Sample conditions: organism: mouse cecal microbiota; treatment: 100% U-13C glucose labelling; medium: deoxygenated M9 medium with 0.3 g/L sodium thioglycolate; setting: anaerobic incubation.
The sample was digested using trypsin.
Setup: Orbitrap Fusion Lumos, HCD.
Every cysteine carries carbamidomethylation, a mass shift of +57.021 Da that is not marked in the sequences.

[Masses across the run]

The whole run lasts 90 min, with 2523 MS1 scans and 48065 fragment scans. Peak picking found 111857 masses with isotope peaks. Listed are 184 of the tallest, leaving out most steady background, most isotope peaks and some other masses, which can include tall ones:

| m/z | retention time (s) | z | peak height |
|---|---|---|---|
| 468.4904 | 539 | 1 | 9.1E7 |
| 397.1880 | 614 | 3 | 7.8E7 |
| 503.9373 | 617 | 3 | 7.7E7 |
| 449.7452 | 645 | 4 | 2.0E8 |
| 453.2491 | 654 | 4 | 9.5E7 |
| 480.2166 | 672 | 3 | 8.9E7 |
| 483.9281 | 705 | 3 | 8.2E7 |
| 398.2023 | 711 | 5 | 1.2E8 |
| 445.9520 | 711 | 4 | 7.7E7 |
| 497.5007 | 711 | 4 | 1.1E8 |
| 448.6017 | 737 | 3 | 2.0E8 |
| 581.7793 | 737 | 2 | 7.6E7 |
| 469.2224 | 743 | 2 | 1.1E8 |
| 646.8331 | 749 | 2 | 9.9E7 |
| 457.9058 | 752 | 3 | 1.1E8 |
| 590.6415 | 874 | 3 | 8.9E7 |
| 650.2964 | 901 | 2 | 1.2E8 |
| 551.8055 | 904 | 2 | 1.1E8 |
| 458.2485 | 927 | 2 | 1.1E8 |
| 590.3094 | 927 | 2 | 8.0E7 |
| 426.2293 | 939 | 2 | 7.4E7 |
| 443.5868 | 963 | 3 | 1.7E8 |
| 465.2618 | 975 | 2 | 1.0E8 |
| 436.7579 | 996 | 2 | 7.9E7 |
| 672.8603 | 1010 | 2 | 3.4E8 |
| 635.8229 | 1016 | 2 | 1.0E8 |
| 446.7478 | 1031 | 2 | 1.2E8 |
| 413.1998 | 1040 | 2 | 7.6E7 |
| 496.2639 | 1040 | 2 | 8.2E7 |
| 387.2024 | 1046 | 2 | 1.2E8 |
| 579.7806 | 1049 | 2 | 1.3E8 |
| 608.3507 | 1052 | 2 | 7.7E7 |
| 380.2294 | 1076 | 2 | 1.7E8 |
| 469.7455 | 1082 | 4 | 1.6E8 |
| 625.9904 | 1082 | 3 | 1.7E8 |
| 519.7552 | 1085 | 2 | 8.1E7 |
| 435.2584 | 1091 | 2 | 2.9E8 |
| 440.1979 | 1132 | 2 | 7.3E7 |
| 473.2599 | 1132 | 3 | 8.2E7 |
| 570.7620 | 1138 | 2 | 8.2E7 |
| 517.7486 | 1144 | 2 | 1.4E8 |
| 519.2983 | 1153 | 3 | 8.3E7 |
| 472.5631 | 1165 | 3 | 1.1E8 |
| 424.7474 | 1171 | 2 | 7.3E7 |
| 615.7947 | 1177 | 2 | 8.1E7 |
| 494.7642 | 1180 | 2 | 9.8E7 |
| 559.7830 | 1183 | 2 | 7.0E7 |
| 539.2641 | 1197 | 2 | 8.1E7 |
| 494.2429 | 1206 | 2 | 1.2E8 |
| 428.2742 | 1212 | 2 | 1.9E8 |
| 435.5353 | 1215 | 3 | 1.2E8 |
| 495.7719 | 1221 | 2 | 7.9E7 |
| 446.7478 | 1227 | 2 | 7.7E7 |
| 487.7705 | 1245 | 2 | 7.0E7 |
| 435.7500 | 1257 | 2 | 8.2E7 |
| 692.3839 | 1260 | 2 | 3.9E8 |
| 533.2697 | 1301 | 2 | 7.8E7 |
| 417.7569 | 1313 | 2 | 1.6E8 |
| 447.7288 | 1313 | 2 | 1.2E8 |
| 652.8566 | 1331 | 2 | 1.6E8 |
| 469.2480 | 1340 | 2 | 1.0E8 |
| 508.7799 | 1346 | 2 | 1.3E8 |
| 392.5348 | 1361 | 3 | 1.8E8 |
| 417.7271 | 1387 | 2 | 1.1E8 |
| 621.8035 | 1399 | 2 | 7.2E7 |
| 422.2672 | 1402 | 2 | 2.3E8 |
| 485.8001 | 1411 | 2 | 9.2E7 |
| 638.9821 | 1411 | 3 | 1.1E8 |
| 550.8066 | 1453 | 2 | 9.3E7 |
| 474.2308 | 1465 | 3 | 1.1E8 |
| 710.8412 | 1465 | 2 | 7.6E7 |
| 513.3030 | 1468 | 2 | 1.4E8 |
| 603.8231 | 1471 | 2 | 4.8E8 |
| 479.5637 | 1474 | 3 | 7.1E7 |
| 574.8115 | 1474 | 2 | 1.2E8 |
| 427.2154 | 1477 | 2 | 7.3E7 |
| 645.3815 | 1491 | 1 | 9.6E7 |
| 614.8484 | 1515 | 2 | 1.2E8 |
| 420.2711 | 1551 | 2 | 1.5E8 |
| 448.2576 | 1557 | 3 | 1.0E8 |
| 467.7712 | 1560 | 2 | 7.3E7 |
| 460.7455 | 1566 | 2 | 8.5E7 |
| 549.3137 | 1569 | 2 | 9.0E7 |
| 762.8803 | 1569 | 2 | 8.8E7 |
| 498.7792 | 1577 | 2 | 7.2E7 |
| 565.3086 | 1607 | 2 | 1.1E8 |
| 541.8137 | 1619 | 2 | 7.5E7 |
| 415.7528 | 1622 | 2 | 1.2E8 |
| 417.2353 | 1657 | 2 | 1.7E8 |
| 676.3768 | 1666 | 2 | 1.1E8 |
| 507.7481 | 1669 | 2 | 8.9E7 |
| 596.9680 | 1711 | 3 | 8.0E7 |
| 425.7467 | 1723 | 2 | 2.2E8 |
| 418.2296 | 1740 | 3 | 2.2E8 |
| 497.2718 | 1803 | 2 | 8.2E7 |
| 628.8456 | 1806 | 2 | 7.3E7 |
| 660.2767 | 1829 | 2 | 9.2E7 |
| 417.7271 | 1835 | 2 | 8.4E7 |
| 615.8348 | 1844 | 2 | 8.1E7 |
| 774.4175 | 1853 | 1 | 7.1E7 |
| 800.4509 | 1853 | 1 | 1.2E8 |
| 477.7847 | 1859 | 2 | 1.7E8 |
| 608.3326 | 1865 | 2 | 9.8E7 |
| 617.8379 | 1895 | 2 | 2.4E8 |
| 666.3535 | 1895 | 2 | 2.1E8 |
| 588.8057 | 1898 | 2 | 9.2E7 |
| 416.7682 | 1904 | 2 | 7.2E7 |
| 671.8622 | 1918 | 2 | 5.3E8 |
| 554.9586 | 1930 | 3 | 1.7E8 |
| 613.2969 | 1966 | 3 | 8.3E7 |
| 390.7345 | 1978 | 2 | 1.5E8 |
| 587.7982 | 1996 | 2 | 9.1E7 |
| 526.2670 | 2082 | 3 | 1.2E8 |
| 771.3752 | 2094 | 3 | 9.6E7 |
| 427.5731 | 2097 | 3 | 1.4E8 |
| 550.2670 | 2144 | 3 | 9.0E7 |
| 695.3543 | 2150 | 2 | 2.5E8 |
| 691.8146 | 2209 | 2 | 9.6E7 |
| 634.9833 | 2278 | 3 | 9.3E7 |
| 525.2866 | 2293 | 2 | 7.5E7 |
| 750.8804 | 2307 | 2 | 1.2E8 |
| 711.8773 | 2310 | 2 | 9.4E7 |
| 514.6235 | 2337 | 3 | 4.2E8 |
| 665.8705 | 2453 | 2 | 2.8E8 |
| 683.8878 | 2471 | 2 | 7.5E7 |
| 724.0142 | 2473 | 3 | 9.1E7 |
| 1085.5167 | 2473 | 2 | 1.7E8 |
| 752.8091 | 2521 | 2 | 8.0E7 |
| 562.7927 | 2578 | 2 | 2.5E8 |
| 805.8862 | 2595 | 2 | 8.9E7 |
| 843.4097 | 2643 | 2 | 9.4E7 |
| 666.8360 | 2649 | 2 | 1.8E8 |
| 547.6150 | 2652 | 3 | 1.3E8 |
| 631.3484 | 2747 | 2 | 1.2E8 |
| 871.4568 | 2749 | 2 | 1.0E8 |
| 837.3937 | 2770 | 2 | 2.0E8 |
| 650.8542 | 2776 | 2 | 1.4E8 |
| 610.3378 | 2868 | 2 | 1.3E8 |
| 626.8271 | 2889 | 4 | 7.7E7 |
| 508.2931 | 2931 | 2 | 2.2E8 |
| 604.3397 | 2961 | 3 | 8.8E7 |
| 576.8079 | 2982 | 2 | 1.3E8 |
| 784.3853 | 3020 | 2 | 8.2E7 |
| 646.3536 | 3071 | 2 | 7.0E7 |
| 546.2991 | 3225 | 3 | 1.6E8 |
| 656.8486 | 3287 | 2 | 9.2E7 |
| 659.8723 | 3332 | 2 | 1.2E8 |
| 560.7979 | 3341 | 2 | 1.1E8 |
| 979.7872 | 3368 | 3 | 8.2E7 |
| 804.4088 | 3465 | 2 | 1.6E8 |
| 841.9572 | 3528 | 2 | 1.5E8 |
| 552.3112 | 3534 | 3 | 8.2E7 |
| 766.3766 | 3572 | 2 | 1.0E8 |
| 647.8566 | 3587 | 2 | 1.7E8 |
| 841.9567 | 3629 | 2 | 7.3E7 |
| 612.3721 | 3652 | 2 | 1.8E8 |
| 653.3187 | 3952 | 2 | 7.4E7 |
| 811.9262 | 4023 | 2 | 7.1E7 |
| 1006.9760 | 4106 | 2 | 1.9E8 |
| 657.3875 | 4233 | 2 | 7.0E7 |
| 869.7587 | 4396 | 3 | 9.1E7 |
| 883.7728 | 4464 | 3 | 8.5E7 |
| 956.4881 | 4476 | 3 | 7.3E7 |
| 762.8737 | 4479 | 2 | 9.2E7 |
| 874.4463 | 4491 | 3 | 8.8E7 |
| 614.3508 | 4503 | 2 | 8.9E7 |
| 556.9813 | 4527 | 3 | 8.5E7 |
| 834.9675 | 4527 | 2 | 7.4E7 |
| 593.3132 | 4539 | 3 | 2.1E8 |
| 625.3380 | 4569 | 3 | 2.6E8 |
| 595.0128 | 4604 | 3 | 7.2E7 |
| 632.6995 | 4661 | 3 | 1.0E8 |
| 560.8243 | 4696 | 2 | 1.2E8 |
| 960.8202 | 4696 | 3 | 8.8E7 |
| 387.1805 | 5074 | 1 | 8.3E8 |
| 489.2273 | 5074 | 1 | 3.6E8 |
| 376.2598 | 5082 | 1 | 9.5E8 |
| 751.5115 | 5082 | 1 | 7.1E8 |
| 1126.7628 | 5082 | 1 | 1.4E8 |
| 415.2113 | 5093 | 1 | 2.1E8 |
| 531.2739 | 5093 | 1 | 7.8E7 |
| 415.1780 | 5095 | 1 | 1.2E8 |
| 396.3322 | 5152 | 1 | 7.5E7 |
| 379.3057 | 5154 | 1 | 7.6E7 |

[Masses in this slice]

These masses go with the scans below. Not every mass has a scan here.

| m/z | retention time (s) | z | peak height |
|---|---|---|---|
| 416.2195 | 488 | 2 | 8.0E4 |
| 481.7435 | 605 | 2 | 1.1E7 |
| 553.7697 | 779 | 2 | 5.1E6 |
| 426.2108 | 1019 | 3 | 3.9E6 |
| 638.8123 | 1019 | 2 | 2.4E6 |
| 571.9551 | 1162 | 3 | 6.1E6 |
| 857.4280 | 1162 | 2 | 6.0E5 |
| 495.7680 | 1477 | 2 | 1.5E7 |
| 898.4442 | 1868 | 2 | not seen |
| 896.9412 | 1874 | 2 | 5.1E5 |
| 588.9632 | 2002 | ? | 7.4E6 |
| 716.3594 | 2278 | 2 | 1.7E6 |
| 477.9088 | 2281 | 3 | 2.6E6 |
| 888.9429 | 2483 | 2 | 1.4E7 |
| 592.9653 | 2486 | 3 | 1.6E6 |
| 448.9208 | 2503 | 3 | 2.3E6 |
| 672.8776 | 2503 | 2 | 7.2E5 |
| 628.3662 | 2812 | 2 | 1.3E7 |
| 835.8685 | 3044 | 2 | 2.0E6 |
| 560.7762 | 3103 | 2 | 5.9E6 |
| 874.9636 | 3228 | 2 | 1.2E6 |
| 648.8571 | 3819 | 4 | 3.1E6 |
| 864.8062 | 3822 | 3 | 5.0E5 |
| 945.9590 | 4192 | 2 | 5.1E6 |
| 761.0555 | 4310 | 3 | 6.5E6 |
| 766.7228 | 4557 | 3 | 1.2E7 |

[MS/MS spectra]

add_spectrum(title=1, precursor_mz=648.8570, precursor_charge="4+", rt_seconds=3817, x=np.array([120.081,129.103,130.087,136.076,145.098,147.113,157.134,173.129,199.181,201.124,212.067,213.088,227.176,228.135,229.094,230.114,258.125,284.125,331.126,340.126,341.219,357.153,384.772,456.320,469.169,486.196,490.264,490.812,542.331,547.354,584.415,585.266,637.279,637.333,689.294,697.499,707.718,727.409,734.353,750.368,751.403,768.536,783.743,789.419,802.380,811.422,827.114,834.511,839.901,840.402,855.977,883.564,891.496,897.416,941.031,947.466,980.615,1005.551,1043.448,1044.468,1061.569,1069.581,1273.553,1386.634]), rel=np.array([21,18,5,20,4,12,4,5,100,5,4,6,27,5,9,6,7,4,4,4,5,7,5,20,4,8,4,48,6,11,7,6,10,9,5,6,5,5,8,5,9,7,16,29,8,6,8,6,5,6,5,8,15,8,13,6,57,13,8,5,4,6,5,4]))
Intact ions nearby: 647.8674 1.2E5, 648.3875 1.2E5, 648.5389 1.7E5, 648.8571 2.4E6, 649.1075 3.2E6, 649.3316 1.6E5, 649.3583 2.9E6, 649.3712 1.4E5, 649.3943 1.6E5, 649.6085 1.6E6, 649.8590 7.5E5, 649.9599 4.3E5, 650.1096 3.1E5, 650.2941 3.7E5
Ions assigned:
y1-18	129.103
y1-17	130.087
y1	147.113
a2	199.181
PD internal	213.088
b2	227.176
IN internal	228.135
NN internal	229.094
PDA internal	284.125
b3	341.219
NNQ internal	357.153
y7(2+)	384.772
y4	456.320
NNQE internal	486.196
y9(2+)	490.812
y10(2+)	547.354
y5	584.415
y6	697.499
y13(2+)	727.409
b13(2+)	750.368
y20(3+)	751.403
y7	768.536
y21(3+)	789.419
y22(3+)	827.114
y15(2+)	855.977
y8	883.564
y16(2+)	891.496
y17(2+)	941.031
y9	980.615
y18(2+)	1005.551
y19(2+)	1069.581
ID: IINNQEVAEKMNDLPDALKPLVK
Match probability: 99%

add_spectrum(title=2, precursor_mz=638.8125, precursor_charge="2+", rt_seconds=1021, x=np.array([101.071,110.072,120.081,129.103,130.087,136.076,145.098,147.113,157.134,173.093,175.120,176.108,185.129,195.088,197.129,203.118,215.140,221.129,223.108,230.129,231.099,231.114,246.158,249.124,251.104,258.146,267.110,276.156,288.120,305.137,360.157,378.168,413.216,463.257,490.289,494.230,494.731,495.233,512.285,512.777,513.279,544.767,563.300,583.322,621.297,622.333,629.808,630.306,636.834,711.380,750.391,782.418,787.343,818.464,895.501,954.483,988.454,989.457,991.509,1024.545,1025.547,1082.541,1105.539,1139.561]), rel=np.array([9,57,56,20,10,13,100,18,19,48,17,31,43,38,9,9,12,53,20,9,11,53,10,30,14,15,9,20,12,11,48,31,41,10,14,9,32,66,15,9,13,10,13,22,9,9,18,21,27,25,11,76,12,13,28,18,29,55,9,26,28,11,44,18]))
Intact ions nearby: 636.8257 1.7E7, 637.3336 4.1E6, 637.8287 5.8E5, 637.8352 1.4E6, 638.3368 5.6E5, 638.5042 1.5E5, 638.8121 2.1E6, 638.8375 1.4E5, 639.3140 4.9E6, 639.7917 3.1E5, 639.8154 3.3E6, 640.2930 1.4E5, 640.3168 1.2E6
Ions assigned:
imm. Q	101.071
imm. H	110.072
imm. F	120.081
imm. Y	136.076
y1	175.120
b2	195.088
b3-18	305.137
b9(2+)	494.731
y5	622.333
prec-18(2+)	629.808
prec-17(2+)	630.306
y6	750.391
y8	954.483
y9	1082.541
y10	1139.561
ID: HGQGFQGLYNR
Match probability: 99%

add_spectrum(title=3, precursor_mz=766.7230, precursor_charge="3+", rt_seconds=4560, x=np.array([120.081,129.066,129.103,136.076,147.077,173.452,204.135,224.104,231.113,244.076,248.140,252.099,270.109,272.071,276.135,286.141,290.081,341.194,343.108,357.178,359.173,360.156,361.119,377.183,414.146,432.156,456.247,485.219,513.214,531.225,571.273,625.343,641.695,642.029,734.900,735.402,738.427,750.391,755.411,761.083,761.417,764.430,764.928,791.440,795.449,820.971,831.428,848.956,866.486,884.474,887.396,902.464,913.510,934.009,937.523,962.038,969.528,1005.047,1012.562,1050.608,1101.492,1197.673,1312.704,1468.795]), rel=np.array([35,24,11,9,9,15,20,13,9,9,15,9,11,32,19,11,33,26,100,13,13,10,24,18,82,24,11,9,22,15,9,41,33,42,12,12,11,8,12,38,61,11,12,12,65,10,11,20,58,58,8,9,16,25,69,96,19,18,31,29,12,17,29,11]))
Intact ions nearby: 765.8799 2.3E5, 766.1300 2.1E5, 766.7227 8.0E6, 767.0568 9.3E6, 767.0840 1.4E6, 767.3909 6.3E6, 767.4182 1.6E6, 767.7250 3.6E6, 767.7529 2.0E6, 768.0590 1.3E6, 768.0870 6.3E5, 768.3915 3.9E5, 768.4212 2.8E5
Ions assigned:
imm. F	120.081
AG internal	129.066
y1-18	129.103
y2	204.135
b2-18	272.071
VAD internal	286.141
b2	290.081
y3	341.194
b3-18	343.108
AVAD internal	357.178
b3	361.119
b4-18	414.146
b4	432.156
b5-18	513.214
b5	531.225
y6	625.343
y15(2+)	734.900
y15(2+) 13C	735.402
y7	738.427
y16(2+)	791.440
y8	795.449
y17(2+)	848.956
y9	866.486
y18(2+)	884.474
b9	887.396
y19(2+)	934.009
y10	937.523
y20(2+)	969.528
y21(2+)	1005.047
y11	1050.608
b11	1101.492
y12	1197.673
y13	1312.704
y15	1468.795
ID: ECAAVADLGVDFLAAGIGNIHGK
Match probability: 99%

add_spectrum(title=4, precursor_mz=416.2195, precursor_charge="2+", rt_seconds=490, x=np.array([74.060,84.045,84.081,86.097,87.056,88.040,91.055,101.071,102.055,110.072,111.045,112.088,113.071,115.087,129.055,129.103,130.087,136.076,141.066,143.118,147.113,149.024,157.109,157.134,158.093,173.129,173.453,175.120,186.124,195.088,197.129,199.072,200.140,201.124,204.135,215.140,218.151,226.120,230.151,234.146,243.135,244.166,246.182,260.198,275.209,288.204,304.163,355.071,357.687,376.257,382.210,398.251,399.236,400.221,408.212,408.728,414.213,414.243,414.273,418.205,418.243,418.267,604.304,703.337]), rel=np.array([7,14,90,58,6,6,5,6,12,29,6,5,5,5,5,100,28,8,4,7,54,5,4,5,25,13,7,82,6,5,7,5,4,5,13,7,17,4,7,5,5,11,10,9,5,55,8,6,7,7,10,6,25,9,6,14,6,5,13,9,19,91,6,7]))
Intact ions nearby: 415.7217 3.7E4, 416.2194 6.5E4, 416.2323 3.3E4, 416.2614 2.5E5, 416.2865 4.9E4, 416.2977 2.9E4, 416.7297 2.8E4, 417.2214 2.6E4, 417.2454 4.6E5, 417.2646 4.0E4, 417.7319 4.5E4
Ions assigned:
imm. E-18	84.045
imm. K-17	84.081
imm. L/I	86.097
imm. N	87.056
imm. D	88.040
imm. E	102.055
imm. R-17	112.088
y1-18	157.109
y1-17	158.093
y1	175.120
b2	186.124
y2	304.163
y3	418.205
y6	703.337
ID: KGDINER
Match probability: 65%

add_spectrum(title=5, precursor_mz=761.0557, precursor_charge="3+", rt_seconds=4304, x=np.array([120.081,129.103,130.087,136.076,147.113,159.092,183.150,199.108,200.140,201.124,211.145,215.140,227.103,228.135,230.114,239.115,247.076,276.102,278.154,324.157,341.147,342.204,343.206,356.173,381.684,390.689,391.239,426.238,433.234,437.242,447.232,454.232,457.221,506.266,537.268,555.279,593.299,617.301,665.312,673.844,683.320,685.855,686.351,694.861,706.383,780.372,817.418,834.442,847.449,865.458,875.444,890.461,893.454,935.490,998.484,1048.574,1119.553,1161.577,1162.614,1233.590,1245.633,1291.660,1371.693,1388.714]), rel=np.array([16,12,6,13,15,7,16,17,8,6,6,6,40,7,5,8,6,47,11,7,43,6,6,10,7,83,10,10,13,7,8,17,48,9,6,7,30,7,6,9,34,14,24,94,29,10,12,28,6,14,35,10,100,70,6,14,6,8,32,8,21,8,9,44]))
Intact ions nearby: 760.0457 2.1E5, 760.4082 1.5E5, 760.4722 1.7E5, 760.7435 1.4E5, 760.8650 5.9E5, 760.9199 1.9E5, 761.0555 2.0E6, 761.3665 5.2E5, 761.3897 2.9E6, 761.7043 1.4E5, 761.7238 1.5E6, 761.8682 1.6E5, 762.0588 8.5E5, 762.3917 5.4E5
Ions assigned:
imm. F	120.081
y1-18	129.103
y1-17	130.087
y1	147.113
PI-28 internal	183.150
TP internal	199.108
NL-28 internal	200.140
IS internal	201.124
PI internal	211.145
LT internal	215.140
PE internal	227.103
NL internal	228.135
TQ internal	230.114
HT internal	239.115
y2	278.154
PEP internal	324.157
PEN internal	341.147
b3	356.173
b7-18(2+)	381.684
b7(2+)	390.689
y3	391.239
PEPI internal	437.242
b8(2+)	447.232
IPEN internal	454.232
b4	457.221
y4	506.266
PENLT internal	555.279
y5	593.299
b11(2+)	617.301
b6-18	665.312
b12(2+)	673.844
b6	683.320
y12-18(2+)	685.855
y12-17(2+)	686.351
y12(2+)	694.861
y6	706.383
b7	780.372
y7-17	817.418
y7	834.442
a8	865.458
b8-18	875.444
b8	893.454
y8	935.490
y9	1048.574
b10	1119.553
y10	1162.614
b11	1233.590
y11	1291.660
y12-17	1371.693
y12	1388.714
ID: FAHTPEPIPENLTQISDLMK
Match probability: 99%

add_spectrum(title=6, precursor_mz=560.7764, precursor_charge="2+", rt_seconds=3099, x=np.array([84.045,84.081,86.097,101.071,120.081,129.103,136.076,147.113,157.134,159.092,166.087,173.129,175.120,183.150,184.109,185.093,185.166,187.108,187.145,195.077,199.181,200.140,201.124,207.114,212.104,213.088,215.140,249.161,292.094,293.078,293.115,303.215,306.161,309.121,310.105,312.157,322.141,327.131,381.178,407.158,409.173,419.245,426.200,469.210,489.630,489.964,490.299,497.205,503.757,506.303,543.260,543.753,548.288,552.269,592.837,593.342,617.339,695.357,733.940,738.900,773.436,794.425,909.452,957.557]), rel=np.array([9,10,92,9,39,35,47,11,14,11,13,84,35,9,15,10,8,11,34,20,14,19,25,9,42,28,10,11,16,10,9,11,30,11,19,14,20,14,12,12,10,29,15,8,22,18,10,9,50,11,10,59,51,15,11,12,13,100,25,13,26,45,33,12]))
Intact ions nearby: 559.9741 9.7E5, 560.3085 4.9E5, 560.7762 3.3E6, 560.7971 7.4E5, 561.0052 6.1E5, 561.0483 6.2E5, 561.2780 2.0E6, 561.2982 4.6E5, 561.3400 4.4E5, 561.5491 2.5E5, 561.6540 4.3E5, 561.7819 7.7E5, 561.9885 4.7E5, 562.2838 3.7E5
Ions assigned:
imm. E-18	84.045
imm. L/I	86.097
imm. F	120.081
y1	175.120
a2	184.109
PD-28 internal	185.093
b2-17	195.077
b2	212.104
PD internal	213.088
y2	306.161
b3-18	309.121
b3-17	310.105
PDV internal	312.157
b3	327.131
b4-17	409.173
y3	419.245
b4	426.200
y8(2+)	503.757
y4	548.288
prec-17(2+)	552.269
y5	695.357
y6	794.425
y7	909.452
ID: NPDVFEIMR
Match probability: 99%

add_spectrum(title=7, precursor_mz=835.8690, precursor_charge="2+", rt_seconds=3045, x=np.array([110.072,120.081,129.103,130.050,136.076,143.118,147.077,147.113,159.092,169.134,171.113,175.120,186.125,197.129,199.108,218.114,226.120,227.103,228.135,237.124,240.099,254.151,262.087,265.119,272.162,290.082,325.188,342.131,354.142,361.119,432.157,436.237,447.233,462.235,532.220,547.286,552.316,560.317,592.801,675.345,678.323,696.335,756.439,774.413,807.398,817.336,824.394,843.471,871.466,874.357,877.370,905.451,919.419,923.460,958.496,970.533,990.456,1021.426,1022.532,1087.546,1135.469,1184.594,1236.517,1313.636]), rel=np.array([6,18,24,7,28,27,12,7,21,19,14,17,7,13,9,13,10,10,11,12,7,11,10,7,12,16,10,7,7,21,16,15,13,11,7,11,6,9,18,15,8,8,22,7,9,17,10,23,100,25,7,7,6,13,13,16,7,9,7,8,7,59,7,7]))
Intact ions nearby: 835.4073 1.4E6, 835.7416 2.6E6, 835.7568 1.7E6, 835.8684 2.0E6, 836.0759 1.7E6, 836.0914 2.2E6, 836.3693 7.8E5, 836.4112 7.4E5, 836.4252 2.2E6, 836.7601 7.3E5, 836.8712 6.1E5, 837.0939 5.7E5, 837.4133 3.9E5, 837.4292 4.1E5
Ions assigned:
imm. H	110.072
imm. F	120.081
imm. Y	136.076
a2	143.118
b2	171.113
b3-18	254.151
b3	272.162
y5	532.220
y8	817.336
y9	874.357
y10	1021.426
y11	1135.469
y12	1236.517
ID: GITYTNFGPGMSMGHT
Match probability: 98%

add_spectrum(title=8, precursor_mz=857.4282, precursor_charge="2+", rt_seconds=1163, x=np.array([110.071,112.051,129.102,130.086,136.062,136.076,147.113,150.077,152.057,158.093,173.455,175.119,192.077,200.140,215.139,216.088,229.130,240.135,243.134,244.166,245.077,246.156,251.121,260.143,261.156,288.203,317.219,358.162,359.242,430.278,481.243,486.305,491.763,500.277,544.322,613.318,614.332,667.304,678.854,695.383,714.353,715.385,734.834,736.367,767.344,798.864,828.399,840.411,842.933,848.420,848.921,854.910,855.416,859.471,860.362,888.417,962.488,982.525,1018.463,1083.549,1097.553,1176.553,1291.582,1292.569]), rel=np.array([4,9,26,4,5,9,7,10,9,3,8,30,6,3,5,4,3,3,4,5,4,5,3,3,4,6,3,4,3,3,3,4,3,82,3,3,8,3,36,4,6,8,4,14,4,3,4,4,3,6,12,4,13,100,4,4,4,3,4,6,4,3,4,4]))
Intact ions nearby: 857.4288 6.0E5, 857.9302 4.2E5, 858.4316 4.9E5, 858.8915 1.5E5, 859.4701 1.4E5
Ions assigned:
y1-17	158.093
y1	175.119
a2	215.139
y2-17	229.130
b2	243.134
ED internal	245.077
y2	246.156
b3	358.162
y3	359.242
y9-17(2+)	491.763
y9(2+)	500.277
y5	544.322
y11(2+)	614.332
y12(2+)	678.854
y7	715.385
y13(2+)	736.367
prec-18(2+)	848.420
prec-17(2+)	848.921
y9-17	982.525
y10-17	1097.553
ID: IEDELDQRGNANIAR
Match probability: 99%

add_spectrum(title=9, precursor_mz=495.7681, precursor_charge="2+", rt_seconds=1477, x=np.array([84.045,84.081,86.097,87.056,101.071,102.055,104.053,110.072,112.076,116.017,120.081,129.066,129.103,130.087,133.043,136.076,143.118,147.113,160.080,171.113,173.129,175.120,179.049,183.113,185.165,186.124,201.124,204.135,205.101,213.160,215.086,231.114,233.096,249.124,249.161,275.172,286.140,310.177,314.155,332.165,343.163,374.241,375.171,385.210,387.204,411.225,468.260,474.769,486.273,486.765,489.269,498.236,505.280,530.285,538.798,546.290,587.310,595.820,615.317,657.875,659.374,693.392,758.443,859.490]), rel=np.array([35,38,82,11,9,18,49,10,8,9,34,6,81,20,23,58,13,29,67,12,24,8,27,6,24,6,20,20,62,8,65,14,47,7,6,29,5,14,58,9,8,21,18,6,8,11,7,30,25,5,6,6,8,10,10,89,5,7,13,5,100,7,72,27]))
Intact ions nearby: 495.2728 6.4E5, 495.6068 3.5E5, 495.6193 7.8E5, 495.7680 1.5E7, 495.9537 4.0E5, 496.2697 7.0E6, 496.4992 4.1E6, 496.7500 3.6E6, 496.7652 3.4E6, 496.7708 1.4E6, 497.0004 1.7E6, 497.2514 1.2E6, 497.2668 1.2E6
Ions assigned:
imm. K-17	84.081
imm. L/I	86.097
AG-28 internal	101.071
imm. M	104.053
AG internal	129.066
y1-18	129.103
y1-17	130.087
IG-28 internal	143.118
y1	147.113
IG internal	171.113
TV-28 internal	173.129
TV-18 internal	183.113
VI-28 internal	185.165
y2-18	186.124
TV internal	201.124
y2	204.135
a2	205.101
VI internal	213.160
b2-18	215.086
b2	233.096
y3	275.172
IGD internal	286.140
b3-18	314.155
b3	332.165
GDVA internal	343.163
y4	374.241
VIGD internal	385.210
prec-18(2+)	486.765
y5	489.269
y6	546.290
y7	659.374
y8	758.443
y9	859.490
ID: MTVIGDVAGK
Match probability: 99%

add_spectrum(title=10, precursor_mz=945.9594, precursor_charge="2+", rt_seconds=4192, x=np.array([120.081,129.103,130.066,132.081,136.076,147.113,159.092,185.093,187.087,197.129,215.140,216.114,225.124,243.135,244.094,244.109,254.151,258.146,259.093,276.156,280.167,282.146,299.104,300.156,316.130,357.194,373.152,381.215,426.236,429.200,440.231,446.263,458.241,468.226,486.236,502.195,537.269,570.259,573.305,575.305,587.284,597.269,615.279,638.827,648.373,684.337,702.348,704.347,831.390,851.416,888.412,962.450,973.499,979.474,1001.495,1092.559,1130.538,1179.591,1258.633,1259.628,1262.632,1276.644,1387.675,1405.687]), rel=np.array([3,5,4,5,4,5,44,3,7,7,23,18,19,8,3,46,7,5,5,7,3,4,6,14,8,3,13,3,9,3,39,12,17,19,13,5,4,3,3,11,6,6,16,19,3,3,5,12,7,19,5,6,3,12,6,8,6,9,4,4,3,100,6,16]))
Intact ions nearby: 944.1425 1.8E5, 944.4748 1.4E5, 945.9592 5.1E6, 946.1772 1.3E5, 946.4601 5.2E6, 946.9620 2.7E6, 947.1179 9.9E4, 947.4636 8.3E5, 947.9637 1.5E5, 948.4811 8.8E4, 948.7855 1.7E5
Ions assigned:
imm. F	120.081
y1-18	129.103
y1	147.113
imm. W	159.092
PS internal	185.093
a2	215.140
GW-28 internal	216.114
b2-18	225.124
b2	243.135
GW internal	244.109
y2-18	258.146
EE internal	259.093
y2	276.156
b3-18	282.146
b3	300.156
WE internal	316.130
LGW internal	357.194
GWE internal	373.152
PSLQ internal	426.236
EEGI internal	429.200
y4	446.263
a4	458.241
b4-18	468.226
b4	486.236
PSLQF internal	573.305
y5	575.305
a5	587.284
b5-18	597.269
b5	615.279
y11(2+)	638.827
PSLQFE internal	702.348
y6	704.347
y7	851.416
y8-17	962.450
y8	979.474
y9	1092.559
y10	1179.591
y11-18	1258.633
y11-17	1259.628
y11	1276.644
y12-18	1387.675
y12	1405.687
ID: ELGWEPSLQFEEGIEK
Match probability: 75%
Alternatives: ELGWEPSLQFEEGLEK (confidence 25%)

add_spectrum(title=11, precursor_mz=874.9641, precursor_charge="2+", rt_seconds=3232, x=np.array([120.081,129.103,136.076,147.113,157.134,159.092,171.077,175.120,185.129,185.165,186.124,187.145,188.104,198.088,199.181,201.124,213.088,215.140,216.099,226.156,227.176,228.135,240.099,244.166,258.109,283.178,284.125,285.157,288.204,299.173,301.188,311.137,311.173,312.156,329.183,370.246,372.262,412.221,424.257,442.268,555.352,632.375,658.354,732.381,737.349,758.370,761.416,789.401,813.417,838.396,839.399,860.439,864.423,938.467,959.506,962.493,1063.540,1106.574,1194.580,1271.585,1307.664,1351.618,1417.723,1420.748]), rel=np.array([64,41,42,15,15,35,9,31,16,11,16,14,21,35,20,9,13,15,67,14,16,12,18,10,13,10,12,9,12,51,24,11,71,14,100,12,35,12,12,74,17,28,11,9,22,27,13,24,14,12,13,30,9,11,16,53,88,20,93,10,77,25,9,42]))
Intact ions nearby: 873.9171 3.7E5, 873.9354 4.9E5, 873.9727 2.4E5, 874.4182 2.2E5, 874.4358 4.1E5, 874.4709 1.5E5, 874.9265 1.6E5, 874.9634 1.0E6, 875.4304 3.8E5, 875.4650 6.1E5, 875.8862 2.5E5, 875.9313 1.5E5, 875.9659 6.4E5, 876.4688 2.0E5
Ions assigned:
y1	175.120
TI-28 internal	187.145
a2	188.104
b2-18	198.088
II-28 internal	199.181
SI internal	201.124
TI internal	215.140
b2	216.099
II internal	227.176
y2	288.204
a3	301.188
b3-18	311.173
b3-17	312.156
b3	329.183
b4-18	424.257
b4	442.268
b5	555.352
y6	632.375
y7	761.416
y9	962.493
y10	1063.540
y11	1194.580
y12	1307.664
y13	1420.748
ID: NTIIIMTSNEGSSIIR
Match probability: 99%

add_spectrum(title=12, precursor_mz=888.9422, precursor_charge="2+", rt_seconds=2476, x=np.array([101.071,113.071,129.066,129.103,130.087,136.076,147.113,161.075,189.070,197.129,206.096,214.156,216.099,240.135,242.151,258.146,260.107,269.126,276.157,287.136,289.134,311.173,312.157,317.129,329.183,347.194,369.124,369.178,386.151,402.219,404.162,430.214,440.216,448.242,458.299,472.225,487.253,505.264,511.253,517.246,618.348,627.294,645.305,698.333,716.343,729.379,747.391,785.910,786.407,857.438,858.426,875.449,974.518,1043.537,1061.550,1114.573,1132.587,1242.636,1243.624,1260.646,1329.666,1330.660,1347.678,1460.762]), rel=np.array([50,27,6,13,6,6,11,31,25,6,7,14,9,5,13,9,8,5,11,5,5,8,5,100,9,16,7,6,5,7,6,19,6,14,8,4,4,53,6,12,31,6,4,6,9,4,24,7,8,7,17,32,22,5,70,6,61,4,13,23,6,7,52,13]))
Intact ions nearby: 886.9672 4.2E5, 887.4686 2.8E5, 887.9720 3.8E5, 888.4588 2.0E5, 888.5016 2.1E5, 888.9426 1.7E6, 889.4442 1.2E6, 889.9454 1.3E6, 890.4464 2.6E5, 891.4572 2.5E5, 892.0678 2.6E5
Ions assigned:
imm. Q	101.071
y1-18	129.103
y1-17	130.087
y1	147.113
a2	161.075
b2	189.070
QL-28 internal	214.156
SQ internal	216.099
QL internal	242.151
y2-18	258.146
MQ internal	260.107
SQA-18 internal	269.126
y2	276.157
SQA internal	287.136
a3	289.134
b3	317.129
y3-18	329.183
y3	347.194
a4	402.219
b4	430.214
y4	448.242
y5-18	487.253
y5	505.264
b5	517.246
y6	618.348
b6-18	627.294
b6	645.305
b7-18	698.333
b7	716.343
y7-18	729.379
y7	747.391
y15-18(2+)	785.910
y15-17(2+)	786.407
y8-18	857.438
y8-17	858.426
y8	875.449
y9	974.518
y10-18	1043.537
y10	1061.550
y11-18	1114.573
y11	1132.587
y12-18	1242.636
y12-17	1243.624
y12	1260.646
y13-17	1330.660
y13	1347.678
y14	1460.762
ID: GMQLSQASVQELGTAEK
Match probability: 99%

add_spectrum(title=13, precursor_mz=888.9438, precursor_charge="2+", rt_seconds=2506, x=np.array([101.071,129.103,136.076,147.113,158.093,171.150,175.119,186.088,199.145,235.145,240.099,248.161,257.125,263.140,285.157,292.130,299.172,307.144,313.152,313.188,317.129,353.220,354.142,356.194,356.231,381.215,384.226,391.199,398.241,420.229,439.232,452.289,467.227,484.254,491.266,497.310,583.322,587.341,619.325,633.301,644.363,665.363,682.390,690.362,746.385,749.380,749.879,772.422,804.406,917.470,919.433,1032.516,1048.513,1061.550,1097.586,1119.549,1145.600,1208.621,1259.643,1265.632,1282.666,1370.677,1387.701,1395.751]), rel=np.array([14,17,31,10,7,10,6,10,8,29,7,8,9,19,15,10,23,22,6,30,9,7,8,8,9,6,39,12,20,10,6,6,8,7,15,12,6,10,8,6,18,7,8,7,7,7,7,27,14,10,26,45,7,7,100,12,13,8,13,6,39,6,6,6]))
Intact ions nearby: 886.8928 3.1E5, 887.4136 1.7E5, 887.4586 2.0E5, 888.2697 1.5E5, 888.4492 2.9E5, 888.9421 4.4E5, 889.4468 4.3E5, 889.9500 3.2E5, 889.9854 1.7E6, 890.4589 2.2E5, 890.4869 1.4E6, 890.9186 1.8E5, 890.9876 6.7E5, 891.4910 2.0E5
The same precursor as scan 12. Shared peaks include scan 12's b3, y1 and y10.
Ions assigned:
imm. Q	101.071
y1-18	129.103
y1	147.113
b3	317.129
y10	1061.550
ID: GMQLSQASVQELGTAEK
Match probability: 60%
Likely also present: VYQQNIIDNAQALCK (2+), giving b2 263.140, y2 307.144, b3 391.199, y3 420.229, y4 491.266, y5 619.325, b5 633.301, y6 690.362, b6 746.385, y7 804.406, y8 919.433, y9 1032.516, y10 1145.600, y11 1259.643, y12 1387.701

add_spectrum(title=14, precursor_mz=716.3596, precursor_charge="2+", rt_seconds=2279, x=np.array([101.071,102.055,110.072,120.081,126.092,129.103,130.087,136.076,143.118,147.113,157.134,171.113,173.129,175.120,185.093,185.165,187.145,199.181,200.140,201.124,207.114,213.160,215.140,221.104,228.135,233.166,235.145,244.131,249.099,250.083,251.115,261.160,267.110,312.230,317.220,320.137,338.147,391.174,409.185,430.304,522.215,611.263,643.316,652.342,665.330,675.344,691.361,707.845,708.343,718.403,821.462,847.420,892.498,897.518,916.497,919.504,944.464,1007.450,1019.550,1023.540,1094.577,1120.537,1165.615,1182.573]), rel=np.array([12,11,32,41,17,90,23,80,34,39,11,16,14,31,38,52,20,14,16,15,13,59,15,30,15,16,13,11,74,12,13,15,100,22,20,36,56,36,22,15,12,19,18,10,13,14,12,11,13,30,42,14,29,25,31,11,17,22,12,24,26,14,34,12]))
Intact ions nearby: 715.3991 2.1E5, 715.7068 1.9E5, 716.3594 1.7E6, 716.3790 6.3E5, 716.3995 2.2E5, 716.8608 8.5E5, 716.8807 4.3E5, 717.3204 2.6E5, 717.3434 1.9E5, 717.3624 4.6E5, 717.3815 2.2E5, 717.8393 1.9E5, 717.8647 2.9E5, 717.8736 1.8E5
Ions assigned:
a1	102.055
imm. H	110.072
y1-18	129.103
y1-17	130.087
imm. Y	136.076
LG-28 internal	143.118
y1	147.113
LG internal	171.113
b2-18	249.099
b2	267.110
y3	317.220
b3-18	320.137
b3	338.147
b4-18	391.174
b4	409.185
y4	430.304
b5-18	522.215
b6	611.263
prec-17(2+)	707.845
prec-17(2+) 13C	708.343
y7	821.462
y8	892.498
y9	1023.540
y10	1094.577
y11	1165.615
ID: EHAAMAPMYLGIK
Match probability: 99%
Likely also present: VLVLCTADAEAAAK (2+), giving b2 213.160, b3 312.230, y9 847.420, y10 1007.450, y11 1120.537

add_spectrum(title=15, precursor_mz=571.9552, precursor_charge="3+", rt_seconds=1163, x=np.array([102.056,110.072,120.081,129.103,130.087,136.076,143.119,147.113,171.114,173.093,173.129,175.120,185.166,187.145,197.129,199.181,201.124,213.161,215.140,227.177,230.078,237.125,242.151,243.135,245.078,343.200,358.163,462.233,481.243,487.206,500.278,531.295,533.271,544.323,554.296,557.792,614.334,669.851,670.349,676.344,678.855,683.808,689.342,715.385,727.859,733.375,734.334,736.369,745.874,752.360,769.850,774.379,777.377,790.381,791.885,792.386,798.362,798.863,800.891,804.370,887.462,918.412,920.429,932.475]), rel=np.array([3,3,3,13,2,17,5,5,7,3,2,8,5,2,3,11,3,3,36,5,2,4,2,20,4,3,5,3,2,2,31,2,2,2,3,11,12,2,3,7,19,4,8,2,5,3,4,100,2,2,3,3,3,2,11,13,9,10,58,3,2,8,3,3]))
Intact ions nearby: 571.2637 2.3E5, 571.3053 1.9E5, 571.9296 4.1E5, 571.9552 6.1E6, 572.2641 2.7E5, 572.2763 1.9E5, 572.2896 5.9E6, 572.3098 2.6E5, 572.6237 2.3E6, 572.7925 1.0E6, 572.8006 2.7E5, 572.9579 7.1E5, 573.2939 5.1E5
Same neutral mass as scan 8, at another charge and at about the same time. Recurring here: that scan's b3, y1, y5, y7, y9(2+), y11(2+), y12(2+) and y13(2+).
Ions assigned:
imm. E	102.056
y1	175.120
a2	215.140
b2	243.135
ED internal	245.078
b3	358.163
b4	487.206
y9(2+)	500.278
y5	544.323
y10(2+)	557.792
y11(2+)	614.334
y12-18(2+)	669.851
y12-17(2+)	670.349
y12(2+)	678.855
y7	715.385
y13-17(2+)	727.859
y13(2+)	736.369
y14-18(2+)	791.885
y14-18(2+) 13C	792.386
y14(2+)	800.891
ID: IEDELDQRGNANIAR
Match probability: 99%

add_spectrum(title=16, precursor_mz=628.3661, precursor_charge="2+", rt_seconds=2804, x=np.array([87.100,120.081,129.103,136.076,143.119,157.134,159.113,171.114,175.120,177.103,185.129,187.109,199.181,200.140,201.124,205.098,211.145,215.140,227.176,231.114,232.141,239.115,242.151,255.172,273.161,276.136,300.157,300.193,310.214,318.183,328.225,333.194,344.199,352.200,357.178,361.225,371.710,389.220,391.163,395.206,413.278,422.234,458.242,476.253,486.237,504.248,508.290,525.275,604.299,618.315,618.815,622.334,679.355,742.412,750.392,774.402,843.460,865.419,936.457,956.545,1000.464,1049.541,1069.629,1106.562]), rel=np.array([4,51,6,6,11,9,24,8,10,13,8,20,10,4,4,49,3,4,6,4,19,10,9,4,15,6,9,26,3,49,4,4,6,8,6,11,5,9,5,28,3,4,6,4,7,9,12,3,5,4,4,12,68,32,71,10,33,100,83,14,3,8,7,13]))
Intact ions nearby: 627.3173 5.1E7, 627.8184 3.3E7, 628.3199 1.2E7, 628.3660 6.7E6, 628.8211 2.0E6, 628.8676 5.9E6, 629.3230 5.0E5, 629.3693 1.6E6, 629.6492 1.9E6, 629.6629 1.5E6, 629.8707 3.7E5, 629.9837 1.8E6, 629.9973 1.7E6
Ions assigned:
a2	159.113
y1	175.120
b2	187.109
b3	300.193
y6(2+)	371.710
b4	413.278
y7(2+)	422.234
y6	742.412
y7	843.460
y8	956.545
y9	1069.629
ID: SVLITPEVIER
Match probability: 99%
Likely also present: FGLADAGNIYGR (2+), giving b2 205.098, y2 232.141, b3 318.183, b4 389.220, y3 395.206, b5 504.248, y4 508.290, y5 622.334, y6 679.355, y7 750.392, y8 865.419, y9 936.457, y10 1049.541, y11 1106.562

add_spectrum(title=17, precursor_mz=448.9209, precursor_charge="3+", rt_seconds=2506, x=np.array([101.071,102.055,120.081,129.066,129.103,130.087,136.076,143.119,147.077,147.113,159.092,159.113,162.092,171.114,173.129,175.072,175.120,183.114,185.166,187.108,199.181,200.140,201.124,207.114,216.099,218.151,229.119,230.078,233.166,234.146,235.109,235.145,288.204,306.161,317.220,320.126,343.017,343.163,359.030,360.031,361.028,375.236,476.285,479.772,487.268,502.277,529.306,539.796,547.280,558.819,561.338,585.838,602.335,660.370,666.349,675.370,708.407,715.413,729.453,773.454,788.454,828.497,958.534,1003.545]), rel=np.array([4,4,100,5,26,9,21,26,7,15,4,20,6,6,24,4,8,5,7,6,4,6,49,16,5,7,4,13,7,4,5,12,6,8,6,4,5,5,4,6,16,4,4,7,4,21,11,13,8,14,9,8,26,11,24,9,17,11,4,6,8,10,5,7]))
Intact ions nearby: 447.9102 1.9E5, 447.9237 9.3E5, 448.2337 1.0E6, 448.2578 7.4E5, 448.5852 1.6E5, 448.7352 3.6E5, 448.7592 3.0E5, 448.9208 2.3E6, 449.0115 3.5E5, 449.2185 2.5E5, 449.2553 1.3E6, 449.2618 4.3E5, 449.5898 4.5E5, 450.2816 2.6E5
Ions assigned:
imm. E	102.055
a2	147.077
b2	175.072
y1	175.120
y8(2+)	479.772
y9(2+)	529.306
y4	547.280
y5	660.370
y6	773.454
y8	958.534
ID: SSLVNAILKEDR
Match probability: 90%

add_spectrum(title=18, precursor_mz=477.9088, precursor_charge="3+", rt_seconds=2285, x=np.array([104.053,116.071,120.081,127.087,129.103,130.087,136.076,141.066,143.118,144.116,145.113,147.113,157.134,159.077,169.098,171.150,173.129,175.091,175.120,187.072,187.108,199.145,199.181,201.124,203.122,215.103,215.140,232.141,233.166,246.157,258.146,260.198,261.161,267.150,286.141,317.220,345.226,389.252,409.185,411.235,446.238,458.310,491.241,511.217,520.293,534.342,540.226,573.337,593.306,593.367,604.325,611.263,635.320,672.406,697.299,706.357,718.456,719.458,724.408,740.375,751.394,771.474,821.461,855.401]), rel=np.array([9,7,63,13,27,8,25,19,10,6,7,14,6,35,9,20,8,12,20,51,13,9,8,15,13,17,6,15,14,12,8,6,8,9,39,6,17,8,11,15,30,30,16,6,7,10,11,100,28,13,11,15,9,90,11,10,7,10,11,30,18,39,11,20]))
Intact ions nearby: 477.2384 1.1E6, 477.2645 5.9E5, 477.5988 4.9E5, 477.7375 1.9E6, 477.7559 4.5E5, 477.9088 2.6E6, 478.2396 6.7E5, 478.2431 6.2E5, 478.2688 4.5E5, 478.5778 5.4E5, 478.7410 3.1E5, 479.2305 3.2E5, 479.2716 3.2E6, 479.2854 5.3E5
The same neutral mass as scan 14, in a different charge state and at about the same time. Recurring here: that scan's b4, b6, y1, y3 and y7.
Ions assigned:
imm. M	104.053
y1-18	129.103
y1-17	130.087
imm. Y	136.076
y1	147.113
y2	260.198
y3	317.220
b4	409.185
y7(2+)	411.235
b5	540.226
y5	593.367
b6	611.263
y6	724.408
y7	821.461
ID: EHAAMAPMYLGIK
Match probability: 90%

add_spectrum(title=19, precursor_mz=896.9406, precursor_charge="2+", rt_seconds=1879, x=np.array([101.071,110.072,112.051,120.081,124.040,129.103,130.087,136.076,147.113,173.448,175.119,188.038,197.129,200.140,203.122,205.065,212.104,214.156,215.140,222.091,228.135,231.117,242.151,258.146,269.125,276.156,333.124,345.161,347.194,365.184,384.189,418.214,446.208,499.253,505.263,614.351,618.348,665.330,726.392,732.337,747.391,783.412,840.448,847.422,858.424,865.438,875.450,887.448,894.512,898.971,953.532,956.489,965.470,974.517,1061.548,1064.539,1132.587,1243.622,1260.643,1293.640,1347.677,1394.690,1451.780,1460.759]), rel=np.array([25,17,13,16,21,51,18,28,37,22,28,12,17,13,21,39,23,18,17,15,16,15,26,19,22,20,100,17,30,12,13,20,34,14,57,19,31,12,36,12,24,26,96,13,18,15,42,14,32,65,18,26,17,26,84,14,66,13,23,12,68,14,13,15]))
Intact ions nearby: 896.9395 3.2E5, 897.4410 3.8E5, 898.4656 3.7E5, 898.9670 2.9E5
Against scan 12, this peptide measures about 16.00 Da heavier. Recurring here: that scan's y7, y8, y9, y10, y11, y12, y13 and y14. Moved by the same mass: that scan's b2 to 205.065, b3 to 333.124, b4 to 446.208, b7 to 732.337.
Ions assigned:
imm. Q	101.071
y1-18	129.103
y1-17	130.087
y1	147.113
VQ-28 internal	200.140
b2	205.065
QL-28 internal	214.156
VQ internal	228.135
QL internal	242.151
y2-18	258.146
b3-64	269.125
y2	276.156
b3	333.124
y3	347.194
a4	418.214
b4	446.208
y5	505.263
y6	618.348
b7	732.337
y7	747.391
y8-17	858.424
y8	875.450
y9	974.517
y10	1061.548
y11	1132.587
y12-17	1243.622
y12	1260.643
y13	1347.677
y14	1460.759
ID: GM[Oxidation]QLSQASVQELGTAEK
Match probability: 99%

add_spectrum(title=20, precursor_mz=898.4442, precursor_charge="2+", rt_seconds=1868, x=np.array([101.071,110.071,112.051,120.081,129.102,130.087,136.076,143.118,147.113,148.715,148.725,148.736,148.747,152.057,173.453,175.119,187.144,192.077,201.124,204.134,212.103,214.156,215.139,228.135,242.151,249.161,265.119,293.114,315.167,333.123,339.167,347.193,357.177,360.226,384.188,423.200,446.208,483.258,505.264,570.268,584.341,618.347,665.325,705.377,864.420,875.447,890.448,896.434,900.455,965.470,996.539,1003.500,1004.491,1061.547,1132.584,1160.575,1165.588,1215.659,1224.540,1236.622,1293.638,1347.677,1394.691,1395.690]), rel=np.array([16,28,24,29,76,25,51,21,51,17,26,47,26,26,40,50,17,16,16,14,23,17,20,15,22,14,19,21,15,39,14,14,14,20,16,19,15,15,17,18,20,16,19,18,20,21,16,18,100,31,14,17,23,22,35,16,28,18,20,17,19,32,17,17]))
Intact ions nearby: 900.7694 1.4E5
Ions assigned:
imm. Q	101.071
y1-18	129.102
y1-17	130.087
y1	147.113
b3	333.123
y3	347.193
b4	446.208
y5	505.264
y6	618.347
y8	875.447
y10	1061.547
y11	1132.584
y13	1347.677
ID: GM[Oxidation]QLSQASVQELGTAEK at M+3
Match probability: 99%

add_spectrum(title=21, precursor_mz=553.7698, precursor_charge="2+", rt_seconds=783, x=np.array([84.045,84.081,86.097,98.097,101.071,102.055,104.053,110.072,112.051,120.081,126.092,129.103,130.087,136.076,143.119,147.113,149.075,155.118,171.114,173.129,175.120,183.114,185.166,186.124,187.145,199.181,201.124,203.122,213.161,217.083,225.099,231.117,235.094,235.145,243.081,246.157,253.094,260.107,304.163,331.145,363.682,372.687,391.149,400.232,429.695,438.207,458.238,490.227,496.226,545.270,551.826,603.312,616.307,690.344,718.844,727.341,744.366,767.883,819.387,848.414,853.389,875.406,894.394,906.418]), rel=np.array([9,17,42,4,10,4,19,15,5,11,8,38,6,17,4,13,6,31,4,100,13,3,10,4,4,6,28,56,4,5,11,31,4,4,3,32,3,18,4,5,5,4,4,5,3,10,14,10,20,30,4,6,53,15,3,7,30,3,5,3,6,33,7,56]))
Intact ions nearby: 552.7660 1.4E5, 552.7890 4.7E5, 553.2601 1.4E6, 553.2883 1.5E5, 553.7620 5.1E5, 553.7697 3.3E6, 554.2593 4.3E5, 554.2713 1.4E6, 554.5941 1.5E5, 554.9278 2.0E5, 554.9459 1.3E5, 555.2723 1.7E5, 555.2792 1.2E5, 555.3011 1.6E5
Ions assigned:
imm. E-18	84.045
imm. L/I	86.097
imm. E	102.055
a2	173.129
y1	175.120
b2-18	183.114
b2	201.124
y2	304.163
y4	490.227
y5	603.312
y6	690.344
y7	819.387
y8	906.418
ID: TVSESLGEER
Match probability: 99%
Likely also present: VMMQASPDAR (2+), giving b2 231.117, y2 246.157, y4 458.238, y5 545.270, y6 616.307, y7 744.366, y8 875.406

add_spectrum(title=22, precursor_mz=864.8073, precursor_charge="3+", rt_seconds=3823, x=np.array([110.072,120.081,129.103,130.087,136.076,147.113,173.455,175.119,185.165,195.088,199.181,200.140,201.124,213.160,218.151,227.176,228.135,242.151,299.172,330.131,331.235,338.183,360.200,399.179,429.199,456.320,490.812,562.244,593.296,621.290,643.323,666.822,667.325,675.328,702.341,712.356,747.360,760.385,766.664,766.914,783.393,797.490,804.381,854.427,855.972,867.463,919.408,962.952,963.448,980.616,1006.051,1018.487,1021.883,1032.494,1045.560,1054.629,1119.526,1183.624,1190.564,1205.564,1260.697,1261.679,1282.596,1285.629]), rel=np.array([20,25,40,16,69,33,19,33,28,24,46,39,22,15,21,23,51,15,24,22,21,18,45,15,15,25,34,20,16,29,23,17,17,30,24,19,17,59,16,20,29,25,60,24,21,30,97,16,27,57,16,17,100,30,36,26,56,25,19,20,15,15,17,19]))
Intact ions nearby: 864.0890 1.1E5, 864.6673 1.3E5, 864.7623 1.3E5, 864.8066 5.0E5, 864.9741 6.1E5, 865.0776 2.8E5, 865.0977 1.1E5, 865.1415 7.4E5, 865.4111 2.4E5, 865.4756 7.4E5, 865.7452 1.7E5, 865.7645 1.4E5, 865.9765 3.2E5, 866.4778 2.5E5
The same neutral mass as scan 1, in a different charge state and at about the same time. Recurring here: that scan's b2, y1, y4, y9, y9(2+) and y15(2+).
Ions assigned:
y1-18	129.103
y1-17	130.087
y1	147.113
a2	199.181
b2	227.176
y4	456.320
y9(2+)	490.812
y15(2+)	855.972
y9	980.616
y21(2+)	1183.624
ID: IINNQEVAEKMNDLPDALKPLVK
Match probability: 90%
Likely also present: HGGFYLGSIGGPAAILAK (2+), giving b2 195.088, y2 218.151, y3 331.235, b4 399.179, b5 562.244, b6 675.328, y9 797.490, y12 1054.629, b14 1285.629

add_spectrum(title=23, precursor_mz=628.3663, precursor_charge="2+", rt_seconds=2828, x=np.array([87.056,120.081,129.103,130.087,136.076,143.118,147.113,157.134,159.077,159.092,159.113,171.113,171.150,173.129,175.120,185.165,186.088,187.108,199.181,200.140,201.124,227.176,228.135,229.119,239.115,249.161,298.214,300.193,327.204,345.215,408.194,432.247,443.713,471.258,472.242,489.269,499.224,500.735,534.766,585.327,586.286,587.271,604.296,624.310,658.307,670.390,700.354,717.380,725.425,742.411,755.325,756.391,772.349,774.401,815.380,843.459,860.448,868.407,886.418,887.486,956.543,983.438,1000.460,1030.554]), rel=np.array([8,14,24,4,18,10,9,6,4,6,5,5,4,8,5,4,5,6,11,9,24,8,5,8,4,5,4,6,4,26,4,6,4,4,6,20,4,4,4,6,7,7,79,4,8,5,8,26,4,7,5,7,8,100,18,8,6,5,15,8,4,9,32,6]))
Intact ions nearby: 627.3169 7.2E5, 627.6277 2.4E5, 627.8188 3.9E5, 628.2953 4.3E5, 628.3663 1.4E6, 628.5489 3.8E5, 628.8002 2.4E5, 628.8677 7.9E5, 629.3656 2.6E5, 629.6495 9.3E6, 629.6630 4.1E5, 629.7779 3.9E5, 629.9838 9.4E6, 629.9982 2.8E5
The same precursor as scan 16 and at about the same time. The peaks in common include that scan's b2, b3, y1, y6, y7 and y8.
Ions assigned:
a2	159.113
y1	175.120
b2	187.108
b3	300.193
y6	742.411
y7	843.459
y8	956.543
ID: SVLITPEVIER
Match probability: 90%

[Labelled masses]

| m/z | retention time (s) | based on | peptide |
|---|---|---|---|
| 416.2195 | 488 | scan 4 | KGDINER (uncertain) |
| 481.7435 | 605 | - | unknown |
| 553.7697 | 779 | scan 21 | TVSESLGEER |
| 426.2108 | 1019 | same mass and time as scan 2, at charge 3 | HGQGFQGLYNR |
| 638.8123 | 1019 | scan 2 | HGQGFQGLYNR |
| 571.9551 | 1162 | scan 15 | IEDELDQRGNANIAR |
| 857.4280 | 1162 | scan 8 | IEDELDQRGNANIAR |
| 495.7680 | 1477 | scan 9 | MTVIGDVAGK |
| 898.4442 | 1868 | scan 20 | GM[Oxidation]QLSQASVQELGTAEK at M+3 |
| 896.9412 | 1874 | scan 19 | GM[Oxidation]QLSQASVQELGTAEK |
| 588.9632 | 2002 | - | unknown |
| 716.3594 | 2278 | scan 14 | EHAAMAPMYLGIK |
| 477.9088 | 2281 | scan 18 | EHAAMAPMYLGIK |
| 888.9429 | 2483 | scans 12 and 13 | GMQLSQASVQELGTAEK |
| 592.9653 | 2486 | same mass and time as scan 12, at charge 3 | GMQLSQASVQELGTAEK |
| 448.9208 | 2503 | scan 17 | SSLVNAILKEDR |
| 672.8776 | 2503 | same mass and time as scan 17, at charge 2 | SSLVNAILKEDR |
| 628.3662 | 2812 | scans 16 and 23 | SVLITPEVIER |
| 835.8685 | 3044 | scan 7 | GITYTNFGPGMSMGHT |
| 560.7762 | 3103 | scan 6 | NPDVFEIMR |
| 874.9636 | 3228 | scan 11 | NTIIIMTSNEGSSIIR |
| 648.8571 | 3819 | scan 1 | IINNQEVAEKMNDLPDALKPLVK |
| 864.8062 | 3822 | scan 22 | IINNQEVAEKMNDLPDALKPLVK |
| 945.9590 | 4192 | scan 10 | ELGWEPSLQFEEGIEK (I or L uncertain) |
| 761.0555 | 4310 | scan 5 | FAHTPEPIPENLTQISDLMK |
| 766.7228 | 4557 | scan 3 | ECAAVADLGVDFLAAGIGNIHGK |